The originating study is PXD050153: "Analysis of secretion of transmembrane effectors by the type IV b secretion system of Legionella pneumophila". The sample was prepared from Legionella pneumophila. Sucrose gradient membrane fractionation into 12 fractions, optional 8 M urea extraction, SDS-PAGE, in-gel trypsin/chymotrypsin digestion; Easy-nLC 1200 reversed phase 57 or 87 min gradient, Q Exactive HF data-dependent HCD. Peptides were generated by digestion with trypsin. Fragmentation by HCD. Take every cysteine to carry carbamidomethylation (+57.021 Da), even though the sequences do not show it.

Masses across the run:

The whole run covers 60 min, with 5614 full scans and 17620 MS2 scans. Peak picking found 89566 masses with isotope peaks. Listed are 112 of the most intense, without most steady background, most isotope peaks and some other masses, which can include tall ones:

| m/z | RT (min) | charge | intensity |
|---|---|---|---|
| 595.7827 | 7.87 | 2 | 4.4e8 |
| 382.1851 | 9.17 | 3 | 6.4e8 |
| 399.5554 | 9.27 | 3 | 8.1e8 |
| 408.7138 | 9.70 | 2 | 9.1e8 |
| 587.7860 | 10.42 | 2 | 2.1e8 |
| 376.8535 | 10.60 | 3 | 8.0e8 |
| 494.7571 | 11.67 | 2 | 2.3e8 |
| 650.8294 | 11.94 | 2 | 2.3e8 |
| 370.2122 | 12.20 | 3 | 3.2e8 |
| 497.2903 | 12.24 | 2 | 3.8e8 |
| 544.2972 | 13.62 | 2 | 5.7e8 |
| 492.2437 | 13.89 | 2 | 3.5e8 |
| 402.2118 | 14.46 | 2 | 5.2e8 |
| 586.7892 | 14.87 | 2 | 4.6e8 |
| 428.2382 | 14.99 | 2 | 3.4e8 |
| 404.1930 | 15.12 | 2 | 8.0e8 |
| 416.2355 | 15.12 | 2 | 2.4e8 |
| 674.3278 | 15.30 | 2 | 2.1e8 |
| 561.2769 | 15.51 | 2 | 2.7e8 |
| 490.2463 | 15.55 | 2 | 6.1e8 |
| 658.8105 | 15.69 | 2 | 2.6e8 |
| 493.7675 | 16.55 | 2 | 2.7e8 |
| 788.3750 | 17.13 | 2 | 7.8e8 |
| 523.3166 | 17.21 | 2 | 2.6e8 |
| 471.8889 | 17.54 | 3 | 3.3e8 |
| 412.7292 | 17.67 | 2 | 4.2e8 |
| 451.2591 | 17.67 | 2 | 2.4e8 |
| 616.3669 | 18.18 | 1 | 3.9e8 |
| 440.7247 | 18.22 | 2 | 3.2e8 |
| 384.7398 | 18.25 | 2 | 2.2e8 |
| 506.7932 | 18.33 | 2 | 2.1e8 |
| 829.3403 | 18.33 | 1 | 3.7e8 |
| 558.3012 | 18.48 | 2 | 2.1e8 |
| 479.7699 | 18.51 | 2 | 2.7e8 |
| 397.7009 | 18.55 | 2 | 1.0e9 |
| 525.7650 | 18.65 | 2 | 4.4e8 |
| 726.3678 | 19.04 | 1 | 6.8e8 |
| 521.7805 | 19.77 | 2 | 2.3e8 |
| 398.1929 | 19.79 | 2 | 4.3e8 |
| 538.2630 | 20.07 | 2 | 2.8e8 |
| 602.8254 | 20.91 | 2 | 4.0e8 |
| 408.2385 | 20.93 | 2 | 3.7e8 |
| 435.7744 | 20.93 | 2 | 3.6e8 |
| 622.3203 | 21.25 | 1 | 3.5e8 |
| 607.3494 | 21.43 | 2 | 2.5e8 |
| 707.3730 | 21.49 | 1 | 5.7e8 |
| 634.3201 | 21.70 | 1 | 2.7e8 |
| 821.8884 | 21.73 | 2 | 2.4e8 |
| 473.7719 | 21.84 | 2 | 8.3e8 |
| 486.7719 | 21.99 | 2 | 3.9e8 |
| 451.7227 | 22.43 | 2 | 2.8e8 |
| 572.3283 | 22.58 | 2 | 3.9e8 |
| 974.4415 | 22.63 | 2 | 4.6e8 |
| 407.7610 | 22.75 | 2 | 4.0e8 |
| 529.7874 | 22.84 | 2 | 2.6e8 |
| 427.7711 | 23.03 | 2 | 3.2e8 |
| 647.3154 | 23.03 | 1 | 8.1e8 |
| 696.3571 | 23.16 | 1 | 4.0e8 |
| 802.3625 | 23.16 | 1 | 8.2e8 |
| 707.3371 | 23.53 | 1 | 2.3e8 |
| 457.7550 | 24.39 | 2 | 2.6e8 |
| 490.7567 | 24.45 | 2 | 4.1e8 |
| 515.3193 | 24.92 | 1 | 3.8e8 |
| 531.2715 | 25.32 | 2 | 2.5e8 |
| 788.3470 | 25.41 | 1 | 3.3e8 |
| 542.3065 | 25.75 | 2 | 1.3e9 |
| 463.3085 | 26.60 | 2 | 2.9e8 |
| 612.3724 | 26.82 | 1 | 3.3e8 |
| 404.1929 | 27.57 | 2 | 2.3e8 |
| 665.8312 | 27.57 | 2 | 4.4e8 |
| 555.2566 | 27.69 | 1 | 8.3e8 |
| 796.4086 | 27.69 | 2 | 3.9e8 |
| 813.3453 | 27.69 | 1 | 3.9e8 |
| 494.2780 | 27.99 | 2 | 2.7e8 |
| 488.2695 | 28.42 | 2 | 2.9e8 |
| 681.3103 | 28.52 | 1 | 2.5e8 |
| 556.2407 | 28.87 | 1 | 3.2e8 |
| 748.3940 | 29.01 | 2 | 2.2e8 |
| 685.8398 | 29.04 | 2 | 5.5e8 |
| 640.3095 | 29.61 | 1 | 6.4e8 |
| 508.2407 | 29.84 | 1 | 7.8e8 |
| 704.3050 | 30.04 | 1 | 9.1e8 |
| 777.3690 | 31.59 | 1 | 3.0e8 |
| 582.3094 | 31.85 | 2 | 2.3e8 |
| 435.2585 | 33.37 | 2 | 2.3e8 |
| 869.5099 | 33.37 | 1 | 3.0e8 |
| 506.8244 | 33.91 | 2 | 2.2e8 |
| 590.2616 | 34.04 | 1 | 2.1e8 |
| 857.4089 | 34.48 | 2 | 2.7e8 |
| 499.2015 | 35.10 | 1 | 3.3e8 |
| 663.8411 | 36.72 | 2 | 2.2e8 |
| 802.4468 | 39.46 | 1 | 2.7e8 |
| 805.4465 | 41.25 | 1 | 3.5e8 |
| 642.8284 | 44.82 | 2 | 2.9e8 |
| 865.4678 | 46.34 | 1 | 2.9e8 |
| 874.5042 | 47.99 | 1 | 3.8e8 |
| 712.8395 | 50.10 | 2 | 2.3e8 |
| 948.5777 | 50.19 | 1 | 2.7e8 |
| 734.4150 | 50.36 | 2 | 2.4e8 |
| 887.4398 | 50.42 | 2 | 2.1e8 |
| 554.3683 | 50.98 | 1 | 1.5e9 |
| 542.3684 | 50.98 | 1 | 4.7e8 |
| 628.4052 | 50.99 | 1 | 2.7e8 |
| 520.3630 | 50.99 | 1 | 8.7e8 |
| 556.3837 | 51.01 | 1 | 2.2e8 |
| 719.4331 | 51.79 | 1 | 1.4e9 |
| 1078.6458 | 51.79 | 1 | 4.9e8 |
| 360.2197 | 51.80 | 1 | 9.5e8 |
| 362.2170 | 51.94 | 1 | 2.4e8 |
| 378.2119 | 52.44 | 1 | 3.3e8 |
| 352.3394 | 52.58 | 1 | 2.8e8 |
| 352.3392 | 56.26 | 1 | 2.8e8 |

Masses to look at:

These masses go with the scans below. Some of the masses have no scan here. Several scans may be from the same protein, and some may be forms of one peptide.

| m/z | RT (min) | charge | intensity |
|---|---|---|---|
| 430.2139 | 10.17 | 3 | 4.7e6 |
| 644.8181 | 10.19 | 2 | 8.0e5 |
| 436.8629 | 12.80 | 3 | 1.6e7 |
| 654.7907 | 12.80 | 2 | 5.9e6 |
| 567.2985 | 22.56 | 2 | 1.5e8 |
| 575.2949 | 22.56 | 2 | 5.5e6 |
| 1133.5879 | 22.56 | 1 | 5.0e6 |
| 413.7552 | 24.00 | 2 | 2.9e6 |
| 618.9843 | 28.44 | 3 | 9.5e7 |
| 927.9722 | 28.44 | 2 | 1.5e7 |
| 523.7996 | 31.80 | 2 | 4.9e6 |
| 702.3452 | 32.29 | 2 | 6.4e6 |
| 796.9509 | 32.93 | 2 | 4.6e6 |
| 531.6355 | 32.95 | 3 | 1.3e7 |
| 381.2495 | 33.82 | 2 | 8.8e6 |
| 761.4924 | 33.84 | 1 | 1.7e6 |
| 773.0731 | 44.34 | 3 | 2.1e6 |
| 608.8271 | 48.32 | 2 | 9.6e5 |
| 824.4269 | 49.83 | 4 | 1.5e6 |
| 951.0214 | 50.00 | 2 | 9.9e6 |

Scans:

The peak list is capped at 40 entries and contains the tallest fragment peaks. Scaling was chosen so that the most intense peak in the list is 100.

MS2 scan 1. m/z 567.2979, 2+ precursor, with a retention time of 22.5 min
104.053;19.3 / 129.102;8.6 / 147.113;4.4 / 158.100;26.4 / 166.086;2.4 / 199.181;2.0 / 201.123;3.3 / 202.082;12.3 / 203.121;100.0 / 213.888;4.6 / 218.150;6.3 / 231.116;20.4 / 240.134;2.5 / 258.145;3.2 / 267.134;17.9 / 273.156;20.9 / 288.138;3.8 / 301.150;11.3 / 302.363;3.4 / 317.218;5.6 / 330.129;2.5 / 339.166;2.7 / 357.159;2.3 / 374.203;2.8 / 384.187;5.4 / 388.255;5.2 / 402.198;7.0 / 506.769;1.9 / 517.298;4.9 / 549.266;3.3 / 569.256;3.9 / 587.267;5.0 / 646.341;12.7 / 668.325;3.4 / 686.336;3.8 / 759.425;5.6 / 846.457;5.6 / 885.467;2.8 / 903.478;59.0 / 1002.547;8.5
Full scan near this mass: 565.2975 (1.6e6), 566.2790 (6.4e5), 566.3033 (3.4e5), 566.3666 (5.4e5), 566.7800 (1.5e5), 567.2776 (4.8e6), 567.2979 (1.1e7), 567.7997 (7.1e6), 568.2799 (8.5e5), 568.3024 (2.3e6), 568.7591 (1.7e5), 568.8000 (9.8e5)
Best hit: MVGSIEEAVAK
Estimated confidence: 0.99
Not ruled out: none
From: ATP synthase subunit beta (atpD, Q5ZRA1)
Explained peaks: 104.053 -> immonium M, 129.102 -> y1-H2O, 147.113 -> y1, 201.123 -> y2-NH3, 203.121 -> a2, 218.150 -> y2, 231.116 -> b2, 240.134 -> GSI-H2O internal, 258.145 -> GSI internal, 288.138 -> b3, 317.218 -> y3, 330.129 -> EEA internal, 357.159 -> b4-H2O, 388.255 -> y4, 517.298 -> y5, 646.341 -> y6, 759.425 -> y7, 846.457 -> y8, 885.467 -> y9-H2O, 903.478 -> y9, 1002.547 -> y10

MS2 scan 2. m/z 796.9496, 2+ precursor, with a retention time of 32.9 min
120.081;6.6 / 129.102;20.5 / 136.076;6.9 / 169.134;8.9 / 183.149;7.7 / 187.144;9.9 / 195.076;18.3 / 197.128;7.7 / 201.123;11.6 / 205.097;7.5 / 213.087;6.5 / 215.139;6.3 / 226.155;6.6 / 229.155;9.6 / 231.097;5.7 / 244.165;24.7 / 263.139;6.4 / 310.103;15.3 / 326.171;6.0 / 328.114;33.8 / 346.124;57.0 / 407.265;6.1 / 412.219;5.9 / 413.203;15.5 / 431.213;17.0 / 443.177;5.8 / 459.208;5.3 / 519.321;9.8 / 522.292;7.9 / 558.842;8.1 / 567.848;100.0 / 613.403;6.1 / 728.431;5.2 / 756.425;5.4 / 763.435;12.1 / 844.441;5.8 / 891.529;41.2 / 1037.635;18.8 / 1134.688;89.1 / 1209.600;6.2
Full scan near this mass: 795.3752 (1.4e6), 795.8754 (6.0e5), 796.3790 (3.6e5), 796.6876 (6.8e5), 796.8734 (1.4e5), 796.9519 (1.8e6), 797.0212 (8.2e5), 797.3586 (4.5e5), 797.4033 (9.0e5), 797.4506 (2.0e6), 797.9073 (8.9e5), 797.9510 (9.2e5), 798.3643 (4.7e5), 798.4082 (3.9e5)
Best hit: ETDIPPLVDQLKPK
Estimated confidence: 0.99
Not ruled out: none
From: Protein-L-isoaspartate O-methyltransferase (pcm, A0A378K231)
Explained peaks: 129.102 -> y1-H2O, 213.087 -> b2-H2O, 226.155 -> y2-H2O, 231.097 -> b2, 244.165 -> y2, 326.171 -> DIP internal, 328.114 -> b3-H2O, 346.124 -> b3, 407.265 -> PPLV internal, 431.213 -> a4, 459.208 -> b4, 519.321 -> y9^2, 522.292 -> PPLVD internal, 558.842 -> y10-H2O^2, 567.848 -> y10^2, 613.403 -> y5, 728.431 -> y6, 1037.635 -> y9, 1134.688 -> y10

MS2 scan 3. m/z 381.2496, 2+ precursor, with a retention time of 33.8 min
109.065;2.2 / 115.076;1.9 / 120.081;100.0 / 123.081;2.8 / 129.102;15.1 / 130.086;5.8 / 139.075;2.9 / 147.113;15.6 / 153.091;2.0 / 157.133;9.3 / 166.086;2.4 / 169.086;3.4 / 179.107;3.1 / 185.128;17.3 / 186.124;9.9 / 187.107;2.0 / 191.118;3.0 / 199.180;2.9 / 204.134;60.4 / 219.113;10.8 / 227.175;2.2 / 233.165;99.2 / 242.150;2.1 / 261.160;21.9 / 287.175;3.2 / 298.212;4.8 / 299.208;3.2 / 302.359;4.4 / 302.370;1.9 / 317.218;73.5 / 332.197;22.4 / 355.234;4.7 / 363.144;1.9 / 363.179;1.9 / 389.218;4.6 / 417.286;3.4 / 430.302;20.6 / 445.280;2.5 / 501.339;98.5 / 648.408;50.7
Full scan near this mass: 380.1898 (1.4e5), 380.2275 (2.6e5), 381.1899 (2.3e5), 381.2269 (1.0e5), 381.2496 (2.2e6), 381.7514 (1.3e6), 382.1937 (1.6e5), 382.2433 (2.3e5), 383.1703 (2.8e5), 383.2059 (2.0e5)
Best hit: LFAILGK
Estimated confidence: 0.99
Not ruled out: none
From: Protein-L-isoaspartate O-methyltransferase (pcm, A0A378K231)
Explained peaks: 120.081 -> immonium F, 129.102 -> y1-H2O, 130.086 -> y1-NH3, 147.113 -> y1, 157.133 -> AI-CO internal, 185.128 -> AI internal, 186.124 -> y2-H2O, 187.107 -> y2-NH3, 191.118 -> FA-CO internal, 199.180 -> IL-CO internal, 204.134 -> y2, 219.113 -> FA internal, 227.175 -> IL internal, 233.165 -> a2, 261.160 -> b2, 298.212 -> AIL internal, 299.208 -> y3-H2O, 317.218 -> y3, 332.197 -> b3, 355.234 -> AILG internal, 417.286 -> a4, 430.302 -> y4, 445.280 -> b4, 501.339 -> y5, 648.408 -> y6

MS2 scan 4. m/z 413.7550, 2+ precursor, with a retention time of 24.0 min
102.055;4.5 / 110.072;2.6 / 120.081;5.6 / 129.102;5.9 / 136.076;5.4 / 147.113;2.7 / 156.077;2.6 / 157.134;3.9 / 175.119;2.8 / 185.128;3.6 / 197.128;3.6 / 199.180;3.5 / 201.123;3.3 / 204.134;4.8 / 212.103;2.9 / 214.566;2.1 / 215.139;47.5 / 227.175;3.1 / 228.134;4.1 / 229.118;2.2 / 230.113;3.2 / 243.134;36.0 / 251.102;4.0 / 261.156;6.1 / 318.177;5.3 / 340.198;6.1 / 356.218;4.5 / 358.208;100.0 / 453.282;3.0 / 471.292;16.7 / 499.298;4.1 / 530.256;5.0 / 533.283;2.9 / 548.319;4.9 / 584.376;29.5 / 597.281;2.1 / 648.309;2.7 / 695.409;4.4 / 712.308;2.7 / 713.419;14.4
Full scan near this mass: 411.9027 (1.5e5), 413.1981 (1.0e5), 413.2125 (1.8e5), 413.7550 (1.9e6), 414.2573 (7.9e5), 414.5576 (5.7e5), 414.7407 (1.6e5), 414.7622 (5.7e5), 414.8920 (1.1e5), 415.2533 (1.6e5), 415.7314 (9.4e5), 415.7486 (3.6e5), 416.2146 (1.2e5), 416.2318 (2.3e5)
Best hit: LQ[Deamidated]ILPGGK
Estimated confidence: 0.99
Not ruled out: none
From: Protein-L-isoaspartate O-methyltransferase (pcm, A0A378K231)
Explained peaks: 129.102 -> y1-H2O, 147.113 -> y1, 199.180 -> IL-CO internal, 204.134 -> y2, 212.103 -> PGG internal, 215.139 -> a2, 227.175 -> IL internal, 243.134 -> b2, 261.156 -> y3, 340.198 -> y4-H2O, 356.218 -> b3, 358.208 -> y4, 471.292 -> y5, 584.376 -> y6, 713.419 -> y7

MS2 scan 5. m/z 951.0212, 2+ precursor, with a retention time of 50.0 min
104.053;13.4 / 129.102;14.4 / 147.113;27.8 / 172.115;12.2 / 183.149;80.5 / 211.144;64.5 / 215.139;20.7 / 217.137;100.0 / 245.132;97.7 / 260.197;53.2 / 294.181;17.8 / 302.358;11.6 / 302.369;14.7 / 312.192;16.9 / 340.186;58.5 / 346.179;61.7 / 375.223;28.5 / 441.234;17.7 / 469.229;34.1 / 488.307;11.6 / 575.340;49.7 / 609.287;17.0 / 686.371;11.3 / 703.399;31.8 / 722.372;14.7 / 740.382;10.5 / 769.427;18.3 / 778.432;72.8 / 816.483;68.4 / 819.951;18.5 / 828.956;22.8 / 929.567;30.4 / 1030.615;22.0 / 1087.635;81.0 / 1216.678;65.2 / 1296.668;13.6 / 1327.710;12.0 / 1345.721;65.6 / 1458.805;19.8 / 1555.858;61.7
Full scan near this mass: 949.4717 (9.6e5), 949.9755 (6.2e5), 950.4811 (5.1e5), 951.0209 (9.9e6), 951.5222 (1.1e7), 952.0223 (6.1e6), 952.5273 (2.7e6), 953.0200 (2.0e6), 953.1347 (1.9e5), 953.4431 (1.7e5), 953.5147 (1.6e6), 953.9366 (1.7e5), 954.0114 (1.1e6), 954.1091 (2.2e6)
Best hit: MLTPLEEGTILQSLDLK
Estimated confidence: 0.99
Not ruled out: none
From: Protein-L-isoaspartate O-methyltransferase (pcm, A0A378K231)
Explained peaks: 104.053 -> immonium M, 129.102 -> y1-H2O, 147.113 -> y1, 183.149 -> PL-CO internal, 211.144 -> PL internal, 215.139 -> LT internal, 217.137 -> a2, 245.132 -> b2, 260.197 -> y2, 294.181 -> LTP-H2O internal, 312.192 -> LTP internal, 340.186 -> PLE internal, 346.179 -> b3, 375.223 -> y3, 441.234 -> TPLE internal, 469.229 -> PLEE internal, 488.307 -> y4, 575.340 -> y5, 686.371 -> y6-NH3, 703.399 -> y6, 769.427 -> y14-H2O^2, 778.432 -> y14^2, 816.483 -> y7, 819.951 -> y15-H2O^2, 828.956 -> y15^2, 929.567 -> y8, 1030.615 -> y9, 1087.635 -> y10, 1216.678 -> y11, 1327.710 -> y12-H2O, 1345.721 -> y12, 1458.805 -> y13, 1555.858 -> y14

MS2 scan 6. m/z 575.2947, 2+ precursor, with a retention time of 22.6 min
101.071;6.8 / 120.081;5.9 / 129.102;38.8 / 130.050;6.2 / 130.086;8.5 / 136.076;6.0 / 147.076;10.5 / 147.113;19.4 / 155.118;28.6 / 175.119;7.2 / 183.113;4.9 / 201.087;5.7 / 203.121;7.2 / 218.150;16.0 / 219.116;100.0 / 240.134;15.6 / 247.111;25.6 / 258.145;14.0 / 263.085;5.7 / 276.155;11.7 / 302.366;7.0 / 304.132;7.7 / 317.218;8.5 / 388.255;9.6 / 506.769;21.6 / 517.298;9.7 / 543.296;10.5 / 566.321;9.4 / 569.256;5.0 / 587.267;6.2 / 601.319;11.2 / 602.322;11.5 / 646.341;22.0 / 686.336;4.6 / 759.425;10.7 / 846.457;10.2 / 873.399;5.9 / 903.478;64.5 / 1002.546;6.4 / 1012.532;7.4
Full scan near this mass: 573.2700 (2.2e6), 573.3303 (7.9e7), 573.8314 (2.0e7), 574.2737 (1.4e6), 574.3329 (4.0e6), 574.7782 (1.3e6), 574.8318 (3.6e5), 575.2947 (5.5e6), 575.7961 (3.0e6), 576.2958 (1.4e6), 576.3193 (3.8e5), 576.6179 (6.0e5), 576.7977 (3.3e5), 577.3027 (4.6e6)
Relative to scan 1, this peptide measures about 15.99 Da heavier. Recurring here: scan 1's y3, y4, y5, y6, y7, y8, y9 and y10. Moved by the same mass: that scan's b2 to 247.111, b3 to 304.132.
Best hit: M[Oxidation]VGSIEEAVAK
Estimated confidence: 0.99
Not ruled out: none
From: ATP synthase subunit beta (atpD, Q5ZRA1)
Explained peaks: 129.102 -> y1-H2O, 130.086 -> y1-NH3, 147.113 -> y1, 183.113 -> b2-CH4SO, 201.087 -> EA internal, 218.150 -> y2, 219.116 -> a2, 240.134 -> b3-CH4SO, 247.111 -> b2, 258.145 -> GSI internal, 304.132 -> b3, 317.218 -> y3, 388.255 -> y4, 517.298 -> y5, 543.296 -> p-CH4SO^2, 646.341 -> y6, 759.425 -> y7, 846.457 -> y8, 903.478 -> y9, 1002.546 -> y10

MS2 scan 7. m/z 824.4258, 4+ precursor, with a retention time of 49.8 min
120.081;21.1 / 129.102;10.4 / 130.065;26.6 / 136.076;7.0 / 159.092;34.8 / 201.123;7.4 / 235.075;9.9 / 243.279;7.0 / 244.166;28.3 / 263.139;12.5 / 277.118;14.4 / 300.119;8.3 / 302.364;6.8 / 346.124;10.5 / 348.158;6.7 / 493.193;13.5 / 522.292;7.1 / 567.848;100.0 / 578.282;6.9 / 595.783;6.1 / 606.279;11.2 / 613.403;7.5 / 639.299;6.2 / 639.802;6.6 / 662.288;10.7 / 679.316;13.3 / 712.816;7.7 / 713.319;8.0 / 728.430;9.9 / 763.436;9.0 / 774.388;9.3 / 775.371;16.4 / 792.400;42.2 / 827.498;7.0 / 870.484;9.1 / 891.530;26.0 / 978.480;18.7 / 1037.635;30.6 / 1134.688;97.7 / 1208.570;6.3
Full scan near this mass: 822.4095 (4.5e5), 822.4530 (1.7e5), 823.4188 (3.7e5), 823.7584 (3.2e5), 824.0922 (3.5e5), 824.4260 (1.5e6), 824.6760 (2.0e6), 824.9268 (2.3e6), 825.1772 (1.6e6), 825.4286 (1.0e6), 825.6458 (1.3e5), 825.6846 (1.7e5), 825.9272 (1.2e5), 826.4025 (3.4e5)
Compared with scan 2, the neutral mass is about 1701.79 Da heavier. Shared peaks include scan 2's y2, y5, y6, y9, y10 and y10^2.
Best hit: QLDHNAIWTESM[Oxidation]LFETDIPPLVDQLKPK
Estimated confidence: 0.90
Not ruled out: none
From: Protein-L-isoaspartate O-methyltransferase (pcm, A0A378K231)
Explained peaks: 120.081 -> immonium F, 129.102 -> y1-H2O, 159.092 -> immonium W, 235.075 -> SM[Oxidation] internal, 244.166 -> y2, 277.118 -> FE internal, 346.124 -> ETD internal, 348.158 -> SM[Oxidation]L internal, 493.193 -> FETD internal, 522.292 -> PPLVD internal, 567.848 -> y10^2, 595.783 -> b10-H2O^2, 613.403 -> y5, 639.299 -> b11-H2O^2, 639.802 -> b11-H2O^2 13C, 662.288 -> b6-NH3, 679.316 -> b6, 712.816 -> b12-H2O^2, 713.319 -> b12-H2O^2 13C, 728.430 -> y6, 774.388 -> b7-H2O, 775.371 -> b7-NH3, 792.400 -> b7, 827.498 -> y7, 870.484 -> y15^2, 978.480 -> b8, 1037.635 -> y9, 1134.688 -> y10, 1208.570 -> b10

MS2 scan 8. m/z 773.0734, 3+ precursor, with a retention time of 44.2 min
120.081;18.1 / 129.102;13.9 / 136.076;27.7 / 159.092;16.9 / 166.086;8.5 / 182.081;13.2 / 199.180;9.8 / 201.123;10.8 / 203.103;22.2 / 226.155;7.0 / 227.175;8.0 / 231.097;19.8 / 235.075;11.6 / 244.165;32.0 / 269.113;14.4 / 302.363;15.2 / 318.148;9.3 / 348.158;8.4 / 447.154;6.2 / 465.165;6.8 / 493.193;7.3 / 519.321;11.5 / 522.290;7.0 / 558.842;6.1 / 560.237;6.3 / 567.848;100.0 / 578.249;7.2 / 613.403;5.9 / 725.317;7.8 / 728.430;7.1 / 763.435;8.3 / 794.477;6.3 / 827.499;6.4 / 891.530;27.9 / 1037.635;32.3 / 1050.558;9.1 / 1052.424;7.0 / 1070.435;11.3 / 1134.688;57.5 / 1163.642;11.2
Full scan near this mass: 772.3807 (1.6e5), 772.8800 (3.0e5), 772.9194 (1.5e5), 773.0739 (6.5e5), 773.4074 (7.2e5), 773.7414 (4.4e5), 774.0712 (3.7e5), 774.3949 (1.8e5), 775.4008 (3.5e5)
Compared with scan 7, this peptide measures about 977.48 Da lighter. Recurring here: scan 7's y2, y5, y6, y7, y9, y10 and y10^2. Shifted by that mass: scan 7's b10 to 231.097 (b2 here).
Best hit: TESM[Oxidation]LFETDIPPLVDQLKPK
Estimated confidence: 0.99
Not ruled out: none
From: Protein-L-isoaspartate O-methyltransferase (pcm, A0A378K231)
Explained peaks: 120.081 -> immonium F, 129.102 -> y1-H2O, 203.103 -> a2, 226.155 -> y2-H2O, 231.097 -> b2, 235.075 -> SM[Oxidation] internal, 244.165 -> y2, 348.158 -> SM[Oxidation]L internal, 447.154 -> b4-H2O, 465.165 -> b4, 493.193 -> FETD internal, 519.321 -> y9^2, 522.290 -> PPLVD internal, 558.842 -> y10-H2O^2, 560.237 -> b5-H2O, 567.848 -> y10^2, 578.249 -> b5, 613.403 -> y5, 725.317 -> b6, 728.430 -> y6, 827.499 -> y7, 1037.635 -> y9, 1052.424 -> b9-H2O, 1070.435 -> b9, 1134.688 -> y10

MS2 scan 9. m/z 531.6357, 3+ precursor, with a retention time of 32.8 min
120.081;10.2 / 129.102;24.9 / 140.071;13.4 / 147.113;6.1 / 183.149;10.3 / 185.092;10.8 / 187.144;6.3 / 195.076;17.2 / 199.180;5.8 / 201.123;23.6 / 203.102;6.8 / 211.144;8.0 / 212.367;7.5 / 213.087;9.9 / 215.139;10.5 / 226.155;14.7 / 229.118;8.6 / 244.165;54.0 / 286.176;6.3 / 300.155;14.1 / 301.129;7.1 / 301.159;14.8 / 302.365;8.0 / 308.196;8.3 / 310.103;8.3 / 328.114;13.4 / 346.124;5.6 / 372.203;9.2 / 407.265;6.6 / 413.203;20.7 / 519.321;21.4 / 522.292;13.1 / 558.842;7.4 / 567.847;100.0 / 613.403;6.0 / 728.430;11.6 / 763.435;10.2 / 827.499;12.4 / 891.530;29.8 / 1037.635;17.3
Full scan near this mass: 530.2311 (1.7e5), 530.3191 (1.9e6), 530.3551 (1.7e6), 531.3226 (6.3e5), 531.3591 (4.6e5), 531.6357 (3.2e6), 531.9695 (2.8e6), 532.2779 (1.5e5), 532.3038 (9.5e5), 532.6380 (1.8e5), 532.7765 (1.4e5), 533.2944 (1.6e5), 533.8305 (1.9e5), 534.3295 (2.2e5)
The same neutral mass as scan 2, in a different charge state and at about the same time. The peaks in common include scan 2's b3, y2, y5, y6, y9, y9^2 and y10^2.
Best hit: ETDIPPLVDQLKPK
Estimated confidence: 0.99
Not ruled out: none
From: Protein-L-isoaspartate O-methyltransferase (pcm, A0A378K231)
Explained peaks: 129.102 -> y1-H2O, 147.113 -> y1, 183.149 -> IP-CO internal, 201.123 -> DI-CO internal, 203.102 -> a2, 211.144 -> IP internal, 213.087 -> b2-H2O, 226.155 -> y2-H2O, 229.118 -> DI internal, 244.165 -> y2, 308.196 -> IPP internal, 328.114 -> b3-H2O, 346.124 -> b3, 407.265 -> PPLV internal, 519.321 -> y9^2, 522.292 -> PPLVD internal, 558.842 -> y10-H2O^2, 567.847 -> y10^2, 613.403 -> y5, 728.430 -> y6, 827.499 -> y7, 1037.635 -> y9

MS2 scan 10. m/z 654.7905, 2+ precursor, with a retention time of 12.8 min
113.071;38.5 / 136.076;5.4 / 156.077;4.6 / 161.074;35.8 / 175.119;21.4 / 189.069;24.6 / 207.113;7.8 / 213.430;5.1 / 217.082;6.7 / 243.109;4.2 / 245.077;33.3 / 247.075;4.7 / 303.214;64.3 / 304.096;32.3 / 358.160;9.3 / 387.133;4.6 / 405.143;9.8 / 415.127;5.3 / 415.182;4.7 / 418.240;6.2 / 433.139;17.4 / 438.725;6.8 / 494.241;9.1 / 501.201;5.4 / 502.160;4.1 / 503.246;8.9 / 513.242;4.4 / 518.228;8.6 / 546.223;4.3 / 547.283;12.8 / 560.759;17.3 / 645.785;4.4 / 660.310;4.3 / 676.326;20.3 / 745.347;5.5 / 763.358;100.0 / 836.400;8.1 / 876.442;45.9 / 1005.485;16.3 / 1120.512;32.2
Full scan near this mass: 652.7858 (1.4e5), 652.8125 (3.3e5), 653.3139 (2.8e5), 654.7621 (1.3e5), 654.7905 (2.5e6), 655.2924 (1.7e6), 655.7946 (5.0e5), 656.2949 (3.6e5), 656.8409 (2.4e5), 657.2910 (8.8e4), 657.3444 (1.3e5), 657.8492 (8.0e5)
Best hit: GMDELSEEDKR
Estimated confidence: 0.99
Not ruled out: none
From: ATP synthase subunit beta (atpD, Q5ZRA1)
Explained peaks: 161.074 -> a2, 175.119 -> y1, 189.069 -> b2, 217.082 -> SE internal, 245.077 -> DE internal, 247.075 -> MD internal, 303.214 -> y2, 304.096 -> b3, 358.160 -> DEL internal, 405.143 -> a4, 415.127 -> b4-H2O, 418.240 -> y3, 433.139 -> b4, 438.725 -> y7^2, 494.241 -> y8-H2O^2, 503.246 -> y8^2, 518.228 -> a5, 546.223 -> b5, 547.283 -> y4, 560.759 -> y9^2, 645.785 -> p-H2O^2, 676.326 -> y5, 745.347 -> y6-H2O, 763.358 -> y6, 876.442 -> y7, 1005.485 -> y8, 1120.512 -> y9

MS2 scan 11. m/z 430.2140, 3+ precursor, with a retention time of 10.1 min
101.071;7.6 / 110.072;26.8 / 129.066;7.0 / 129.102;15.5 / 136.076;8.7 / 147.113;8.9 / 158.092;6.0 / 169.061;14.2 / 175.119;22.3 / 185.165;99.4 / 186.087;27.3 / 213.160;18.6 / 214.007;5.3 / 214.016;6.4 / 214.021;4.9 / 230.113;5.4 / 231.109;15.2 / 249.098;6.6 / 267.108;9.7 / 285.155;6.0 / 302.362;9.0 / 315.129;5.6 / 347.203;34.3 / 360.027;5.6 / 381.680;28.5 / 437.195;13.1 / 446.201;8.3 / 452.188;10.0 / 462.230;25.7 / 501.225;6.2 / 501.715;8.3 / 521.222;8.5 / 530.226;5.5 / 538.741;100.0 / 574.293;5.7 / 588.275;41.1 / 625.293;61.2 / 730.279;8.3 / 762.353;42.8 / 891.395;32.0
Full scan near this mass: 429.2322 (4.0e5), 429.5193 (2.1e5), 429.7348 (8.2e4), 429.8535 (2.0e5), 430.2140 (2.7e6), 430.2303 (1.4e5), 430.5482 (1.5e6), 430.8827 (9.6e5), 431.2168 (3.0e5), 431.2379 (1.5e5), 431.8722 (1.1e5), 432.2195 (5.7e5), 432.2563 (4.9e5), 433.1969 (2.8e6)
Best hit: IVGQEHYDTAR
Estimated confidence: 0.99
Not ruled out: none
From: ATP synthase subunit beta (atpD, Q5ZRA1)
Explained peaks: 101.071 -> immonium Q, 110.072 -> immonium H, 136.076 -> immonium Y, 158.092 -> y1-NH3, 175.119 -> y1, 185.165 -> a2, 186.087 -> GQ internal, 213.160 -> b2, 249.098 -> EH-H2O internal, 267.108 -> EH internal, 285.155 -> VGQ internal, 315.129 -> GQE internal, 347.203 -> y3, 381.680 -> y6^2, 437.195 -> y7-H2O^2, 446.201 -> y7^2, 452.188 -> GQEH internal, 462.230 -> y4, 501.225 -> y8-H2O^2, 501.715 -> y8-NH3^2, 530.226 -> y9-NH3^2, 538.741 -> y9^2, 588.275 -> y10^2, 625.293 -> y5, 762.353 -> y6, 891.395 -> y7

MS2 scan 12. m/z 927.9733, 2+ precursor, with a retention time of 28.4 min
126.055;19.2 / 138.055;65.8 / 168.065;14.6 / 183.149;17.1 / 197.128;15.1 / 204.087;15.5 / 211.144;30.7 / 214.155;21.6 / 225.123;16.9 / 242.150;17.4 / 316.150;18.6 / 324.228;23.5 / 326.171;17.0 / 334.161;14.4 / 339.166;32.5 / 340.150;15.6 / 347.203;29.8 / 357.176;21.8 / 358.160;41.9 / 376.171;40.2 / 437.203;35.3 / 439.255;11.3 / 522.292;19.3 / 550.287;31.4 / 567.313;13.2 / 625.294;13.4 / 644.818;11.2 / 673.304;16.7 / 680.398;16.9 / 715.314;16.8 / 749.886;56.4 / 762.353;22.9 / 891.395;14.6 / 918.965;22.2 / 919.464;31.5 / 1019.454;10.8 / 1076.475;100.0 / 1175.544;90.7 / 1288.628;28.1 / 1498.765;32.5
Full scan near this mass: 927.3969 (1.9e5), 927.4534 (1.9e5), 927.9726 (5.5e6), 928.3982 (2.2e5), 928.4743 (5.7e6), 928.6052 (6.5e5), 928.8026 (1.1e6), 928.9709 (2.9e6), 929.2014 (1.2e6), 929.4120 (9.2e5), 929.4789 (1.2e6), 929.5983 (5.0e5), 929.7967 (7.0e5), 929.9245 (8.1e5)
Compared with scan 11, the neutral mass is about 566.31 Da heavier. Recurring here: scan 11's y3, y5, y6 and y7.
Best hit: QLDPLIVGQEHYDTAR
Estimated confidence: 0.99
Not ruled out: none
From: ATP synthase subunit beta (atpD, Q5ZRA1)
Explained peaks: 183.149 -> PL-CO internal, 211.144 -> PL internal, 214.155 -> a2, 225.123 -> b2-NH3, 242.150 -> b2, 324.228 -> PLI internal, 326.171 -> LDP internal, 339.166 -> b3-H2O, 340.150 -> b3-NH3, 347.203 -> y3, 357.176 -> b3, 437.203 -> b4-NH3, 439.255 -> LDPL internal, 550.287 -> b5-NH3, 567.313 -> b5, 625.294 -> y5, 644.818 -> y11^2, 680.398 -> b6, 749.886 -> y13^2, 762.353 -> y6, 891.395 -> y7, 918.965 -> p-H2O^2, 919.464 -> p-NH3^2, 1019.454 -> y8, 1076.475 -> y9, 1175.544 -> y10, 1288.628 -> y11, 1498.765 -> y13

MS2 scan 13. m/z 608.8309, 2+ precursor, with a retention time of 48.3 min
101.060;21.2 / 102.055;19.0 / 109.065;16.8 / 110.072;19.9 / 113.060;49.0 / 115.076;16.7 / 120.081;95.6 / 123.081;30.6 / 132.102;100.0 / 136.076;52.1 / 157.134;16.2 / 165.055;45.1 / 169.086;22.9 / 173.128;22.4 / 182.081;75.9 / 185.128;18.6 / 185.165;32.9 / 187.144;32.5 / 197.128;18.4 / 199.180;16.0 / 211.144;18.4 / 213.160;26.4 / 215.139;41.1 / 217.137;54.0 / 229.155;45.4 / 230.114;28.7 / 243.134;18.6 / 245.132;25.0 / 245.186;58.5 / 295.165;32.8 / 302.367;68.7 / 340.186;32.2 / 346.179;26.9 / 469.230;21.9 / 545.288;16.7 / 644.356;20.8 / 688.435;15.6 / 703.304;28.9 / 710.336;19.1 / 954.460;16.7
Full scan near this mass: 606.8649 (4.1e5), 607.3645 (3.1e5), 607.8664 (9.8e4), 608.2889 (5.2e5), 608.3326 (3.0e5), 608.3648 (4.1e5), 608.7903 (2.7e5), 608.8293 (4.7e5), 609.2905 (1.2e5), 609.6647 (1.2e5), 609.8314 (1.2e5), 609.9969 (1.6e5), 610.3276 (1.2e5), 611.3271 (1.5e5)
Best hit: MLTPLEEGTIL
Estimated confidence: 0.35
Not ruled out: MLTPLEEGTII 0.35
The sequence fits with Ile and with Leu.
From: Protein-L-isoaspartate O-methyltransferase (pcm, A0A378K231), if the peptide is right
Explained peaks (best match): 102.055 -> immonium E, 132.102 -> y1, 217.137 -> a2, 245.132 -> b2, 245.186 -> y2, 340.186 -> PLE internal, 346.179 -> b3, 469.230 -> PLEE internal, 954.460 -> b9-H2O

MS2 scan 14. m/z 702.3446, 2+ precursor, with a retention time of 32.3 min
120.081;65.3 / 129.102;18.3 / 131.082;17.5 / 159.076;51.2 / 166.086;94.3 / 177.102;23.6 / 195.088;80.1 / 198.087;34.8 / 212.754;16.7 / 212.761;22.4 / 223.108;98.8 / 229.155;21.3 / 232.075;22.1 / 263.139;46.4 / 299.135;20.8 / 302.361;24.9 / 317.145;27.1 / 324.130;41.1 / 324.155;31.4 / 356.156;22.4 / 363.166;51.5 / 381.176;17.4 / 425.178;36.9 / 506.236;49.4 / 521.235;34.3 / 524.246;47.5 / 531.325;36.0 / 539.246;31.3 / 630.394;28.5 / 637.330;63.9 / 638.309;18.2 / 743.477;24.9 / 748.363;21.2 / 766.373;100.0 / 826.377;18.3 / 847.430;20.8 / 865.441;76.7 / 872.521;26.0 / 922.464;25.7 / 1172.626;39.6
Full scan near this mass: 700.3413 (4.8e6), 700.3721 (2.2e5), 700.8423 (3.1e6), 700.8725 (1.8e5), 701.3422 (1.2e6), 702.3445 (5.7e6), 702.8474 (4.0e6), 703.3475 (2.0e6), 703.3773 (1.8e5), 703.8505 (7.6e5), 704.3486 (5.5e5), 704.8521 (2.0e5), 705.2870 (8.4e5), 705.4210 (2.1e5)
Best hit: GHETVLEVGTGTGF
Estimated confidence: 0.99
Not ruled out: none
From: Protein-L-isoaspartate O-methyltransferase (pcm, A0A378K231)
Explained peaks: 120.081 -> immonium F, 131.082 -> GT-CO internal, 159.076 -> GT internal, 166.086 -> y1, 195.088 -> b2, 223.108 -> y2, 317.145 -> GTGT internal, 324.130 -> b3, 324.155 -> y3, 363.166 -> y4-H2O, 381.176 -> y4, 425.178 -> b4, 506.236 -> b5-H2O, 521.235 -> y6-H2O, 524.246 -> b5, 539.246 -> y6, 637.330 -> b6, 638.309 -> y7, 748.363 -> b7-H2O, 766.373 -> b7, 847.430 -> b8-H2O, 865.441 -> b8, 922.464 -> b9

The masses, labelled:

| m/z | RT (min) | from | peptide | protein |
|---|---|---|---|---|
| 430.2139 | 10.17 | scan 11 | IVGQEHYDTAR | atpD |
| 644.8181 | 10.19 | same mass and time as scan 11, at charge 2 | IVGQEHYDTAR | atpD |
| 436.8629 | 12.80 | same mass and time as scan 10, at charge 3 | GMDELSEEDKR | atpD |
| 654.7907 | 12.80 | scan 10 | GMDELSEEDKR | atpD |
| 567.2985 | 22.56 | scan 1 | MVGSIEEAVAK | atpD |
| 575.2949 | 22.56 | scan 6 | M[Oxidation]VGSIEEAVAK | atpD |
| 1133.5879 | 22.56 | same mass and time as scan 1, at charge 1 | MVGSIEEAVAK | atpD |
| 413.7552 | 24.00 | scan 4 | LQ[Deamidated]ILPGGK | pcm |
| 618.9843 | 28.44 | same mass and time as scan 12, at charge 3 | QLDPLIVGQEHYDTAR | atpD |
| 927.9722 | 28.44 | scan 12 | QLDPLIVGQEHYDTAR | atpD |
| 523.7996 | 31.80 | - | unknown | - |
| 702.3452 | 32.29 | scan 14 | GHETVLEVGTGTGF | pcm |
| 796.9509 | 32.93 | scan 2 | ETDIPPLVDQLKPK | pcm |
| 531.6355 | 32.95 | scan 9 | ETDIPPLVDQLKPK | pcm |
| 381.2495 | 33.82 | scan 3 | LFAILGK | pcm |
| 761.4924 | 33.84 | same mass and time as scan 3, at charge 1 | LFAILGK | pcm |
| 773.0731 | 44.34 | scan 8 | TESM[Oxidation]LFETDIPPLVDQLKPK | pcm |
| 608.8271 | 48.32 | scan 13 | MLTPLEEGTIL (only a guess) | pcm, if the peptide is right |
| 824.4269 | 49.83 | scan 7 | QLDHNAIWTESM[Oxidation]LFETDIPPLVDQLKPK | pcm |
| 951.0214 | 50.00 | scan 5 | MLTPLEEGTILQSLDLK | pcm |

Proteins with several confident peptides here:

- Scans 1, 6, 10, 11 and 12: 4 peptides of ATP synthase subunit beta (atpD, Q5ZRA1). These scans cover residues 342-357, 377-387 and 444-454 of its 458 residues.
- Scans 2, 3, 4, 5, 7, 8, 9 and 14: 7 peptides of Protein-L-isoaspartate O-methyltransferase (pcm, A0A378K231). These scans cover residues 67-97, 169-183 and 193-220 of its 224 residues. Scan 13 may belong here too.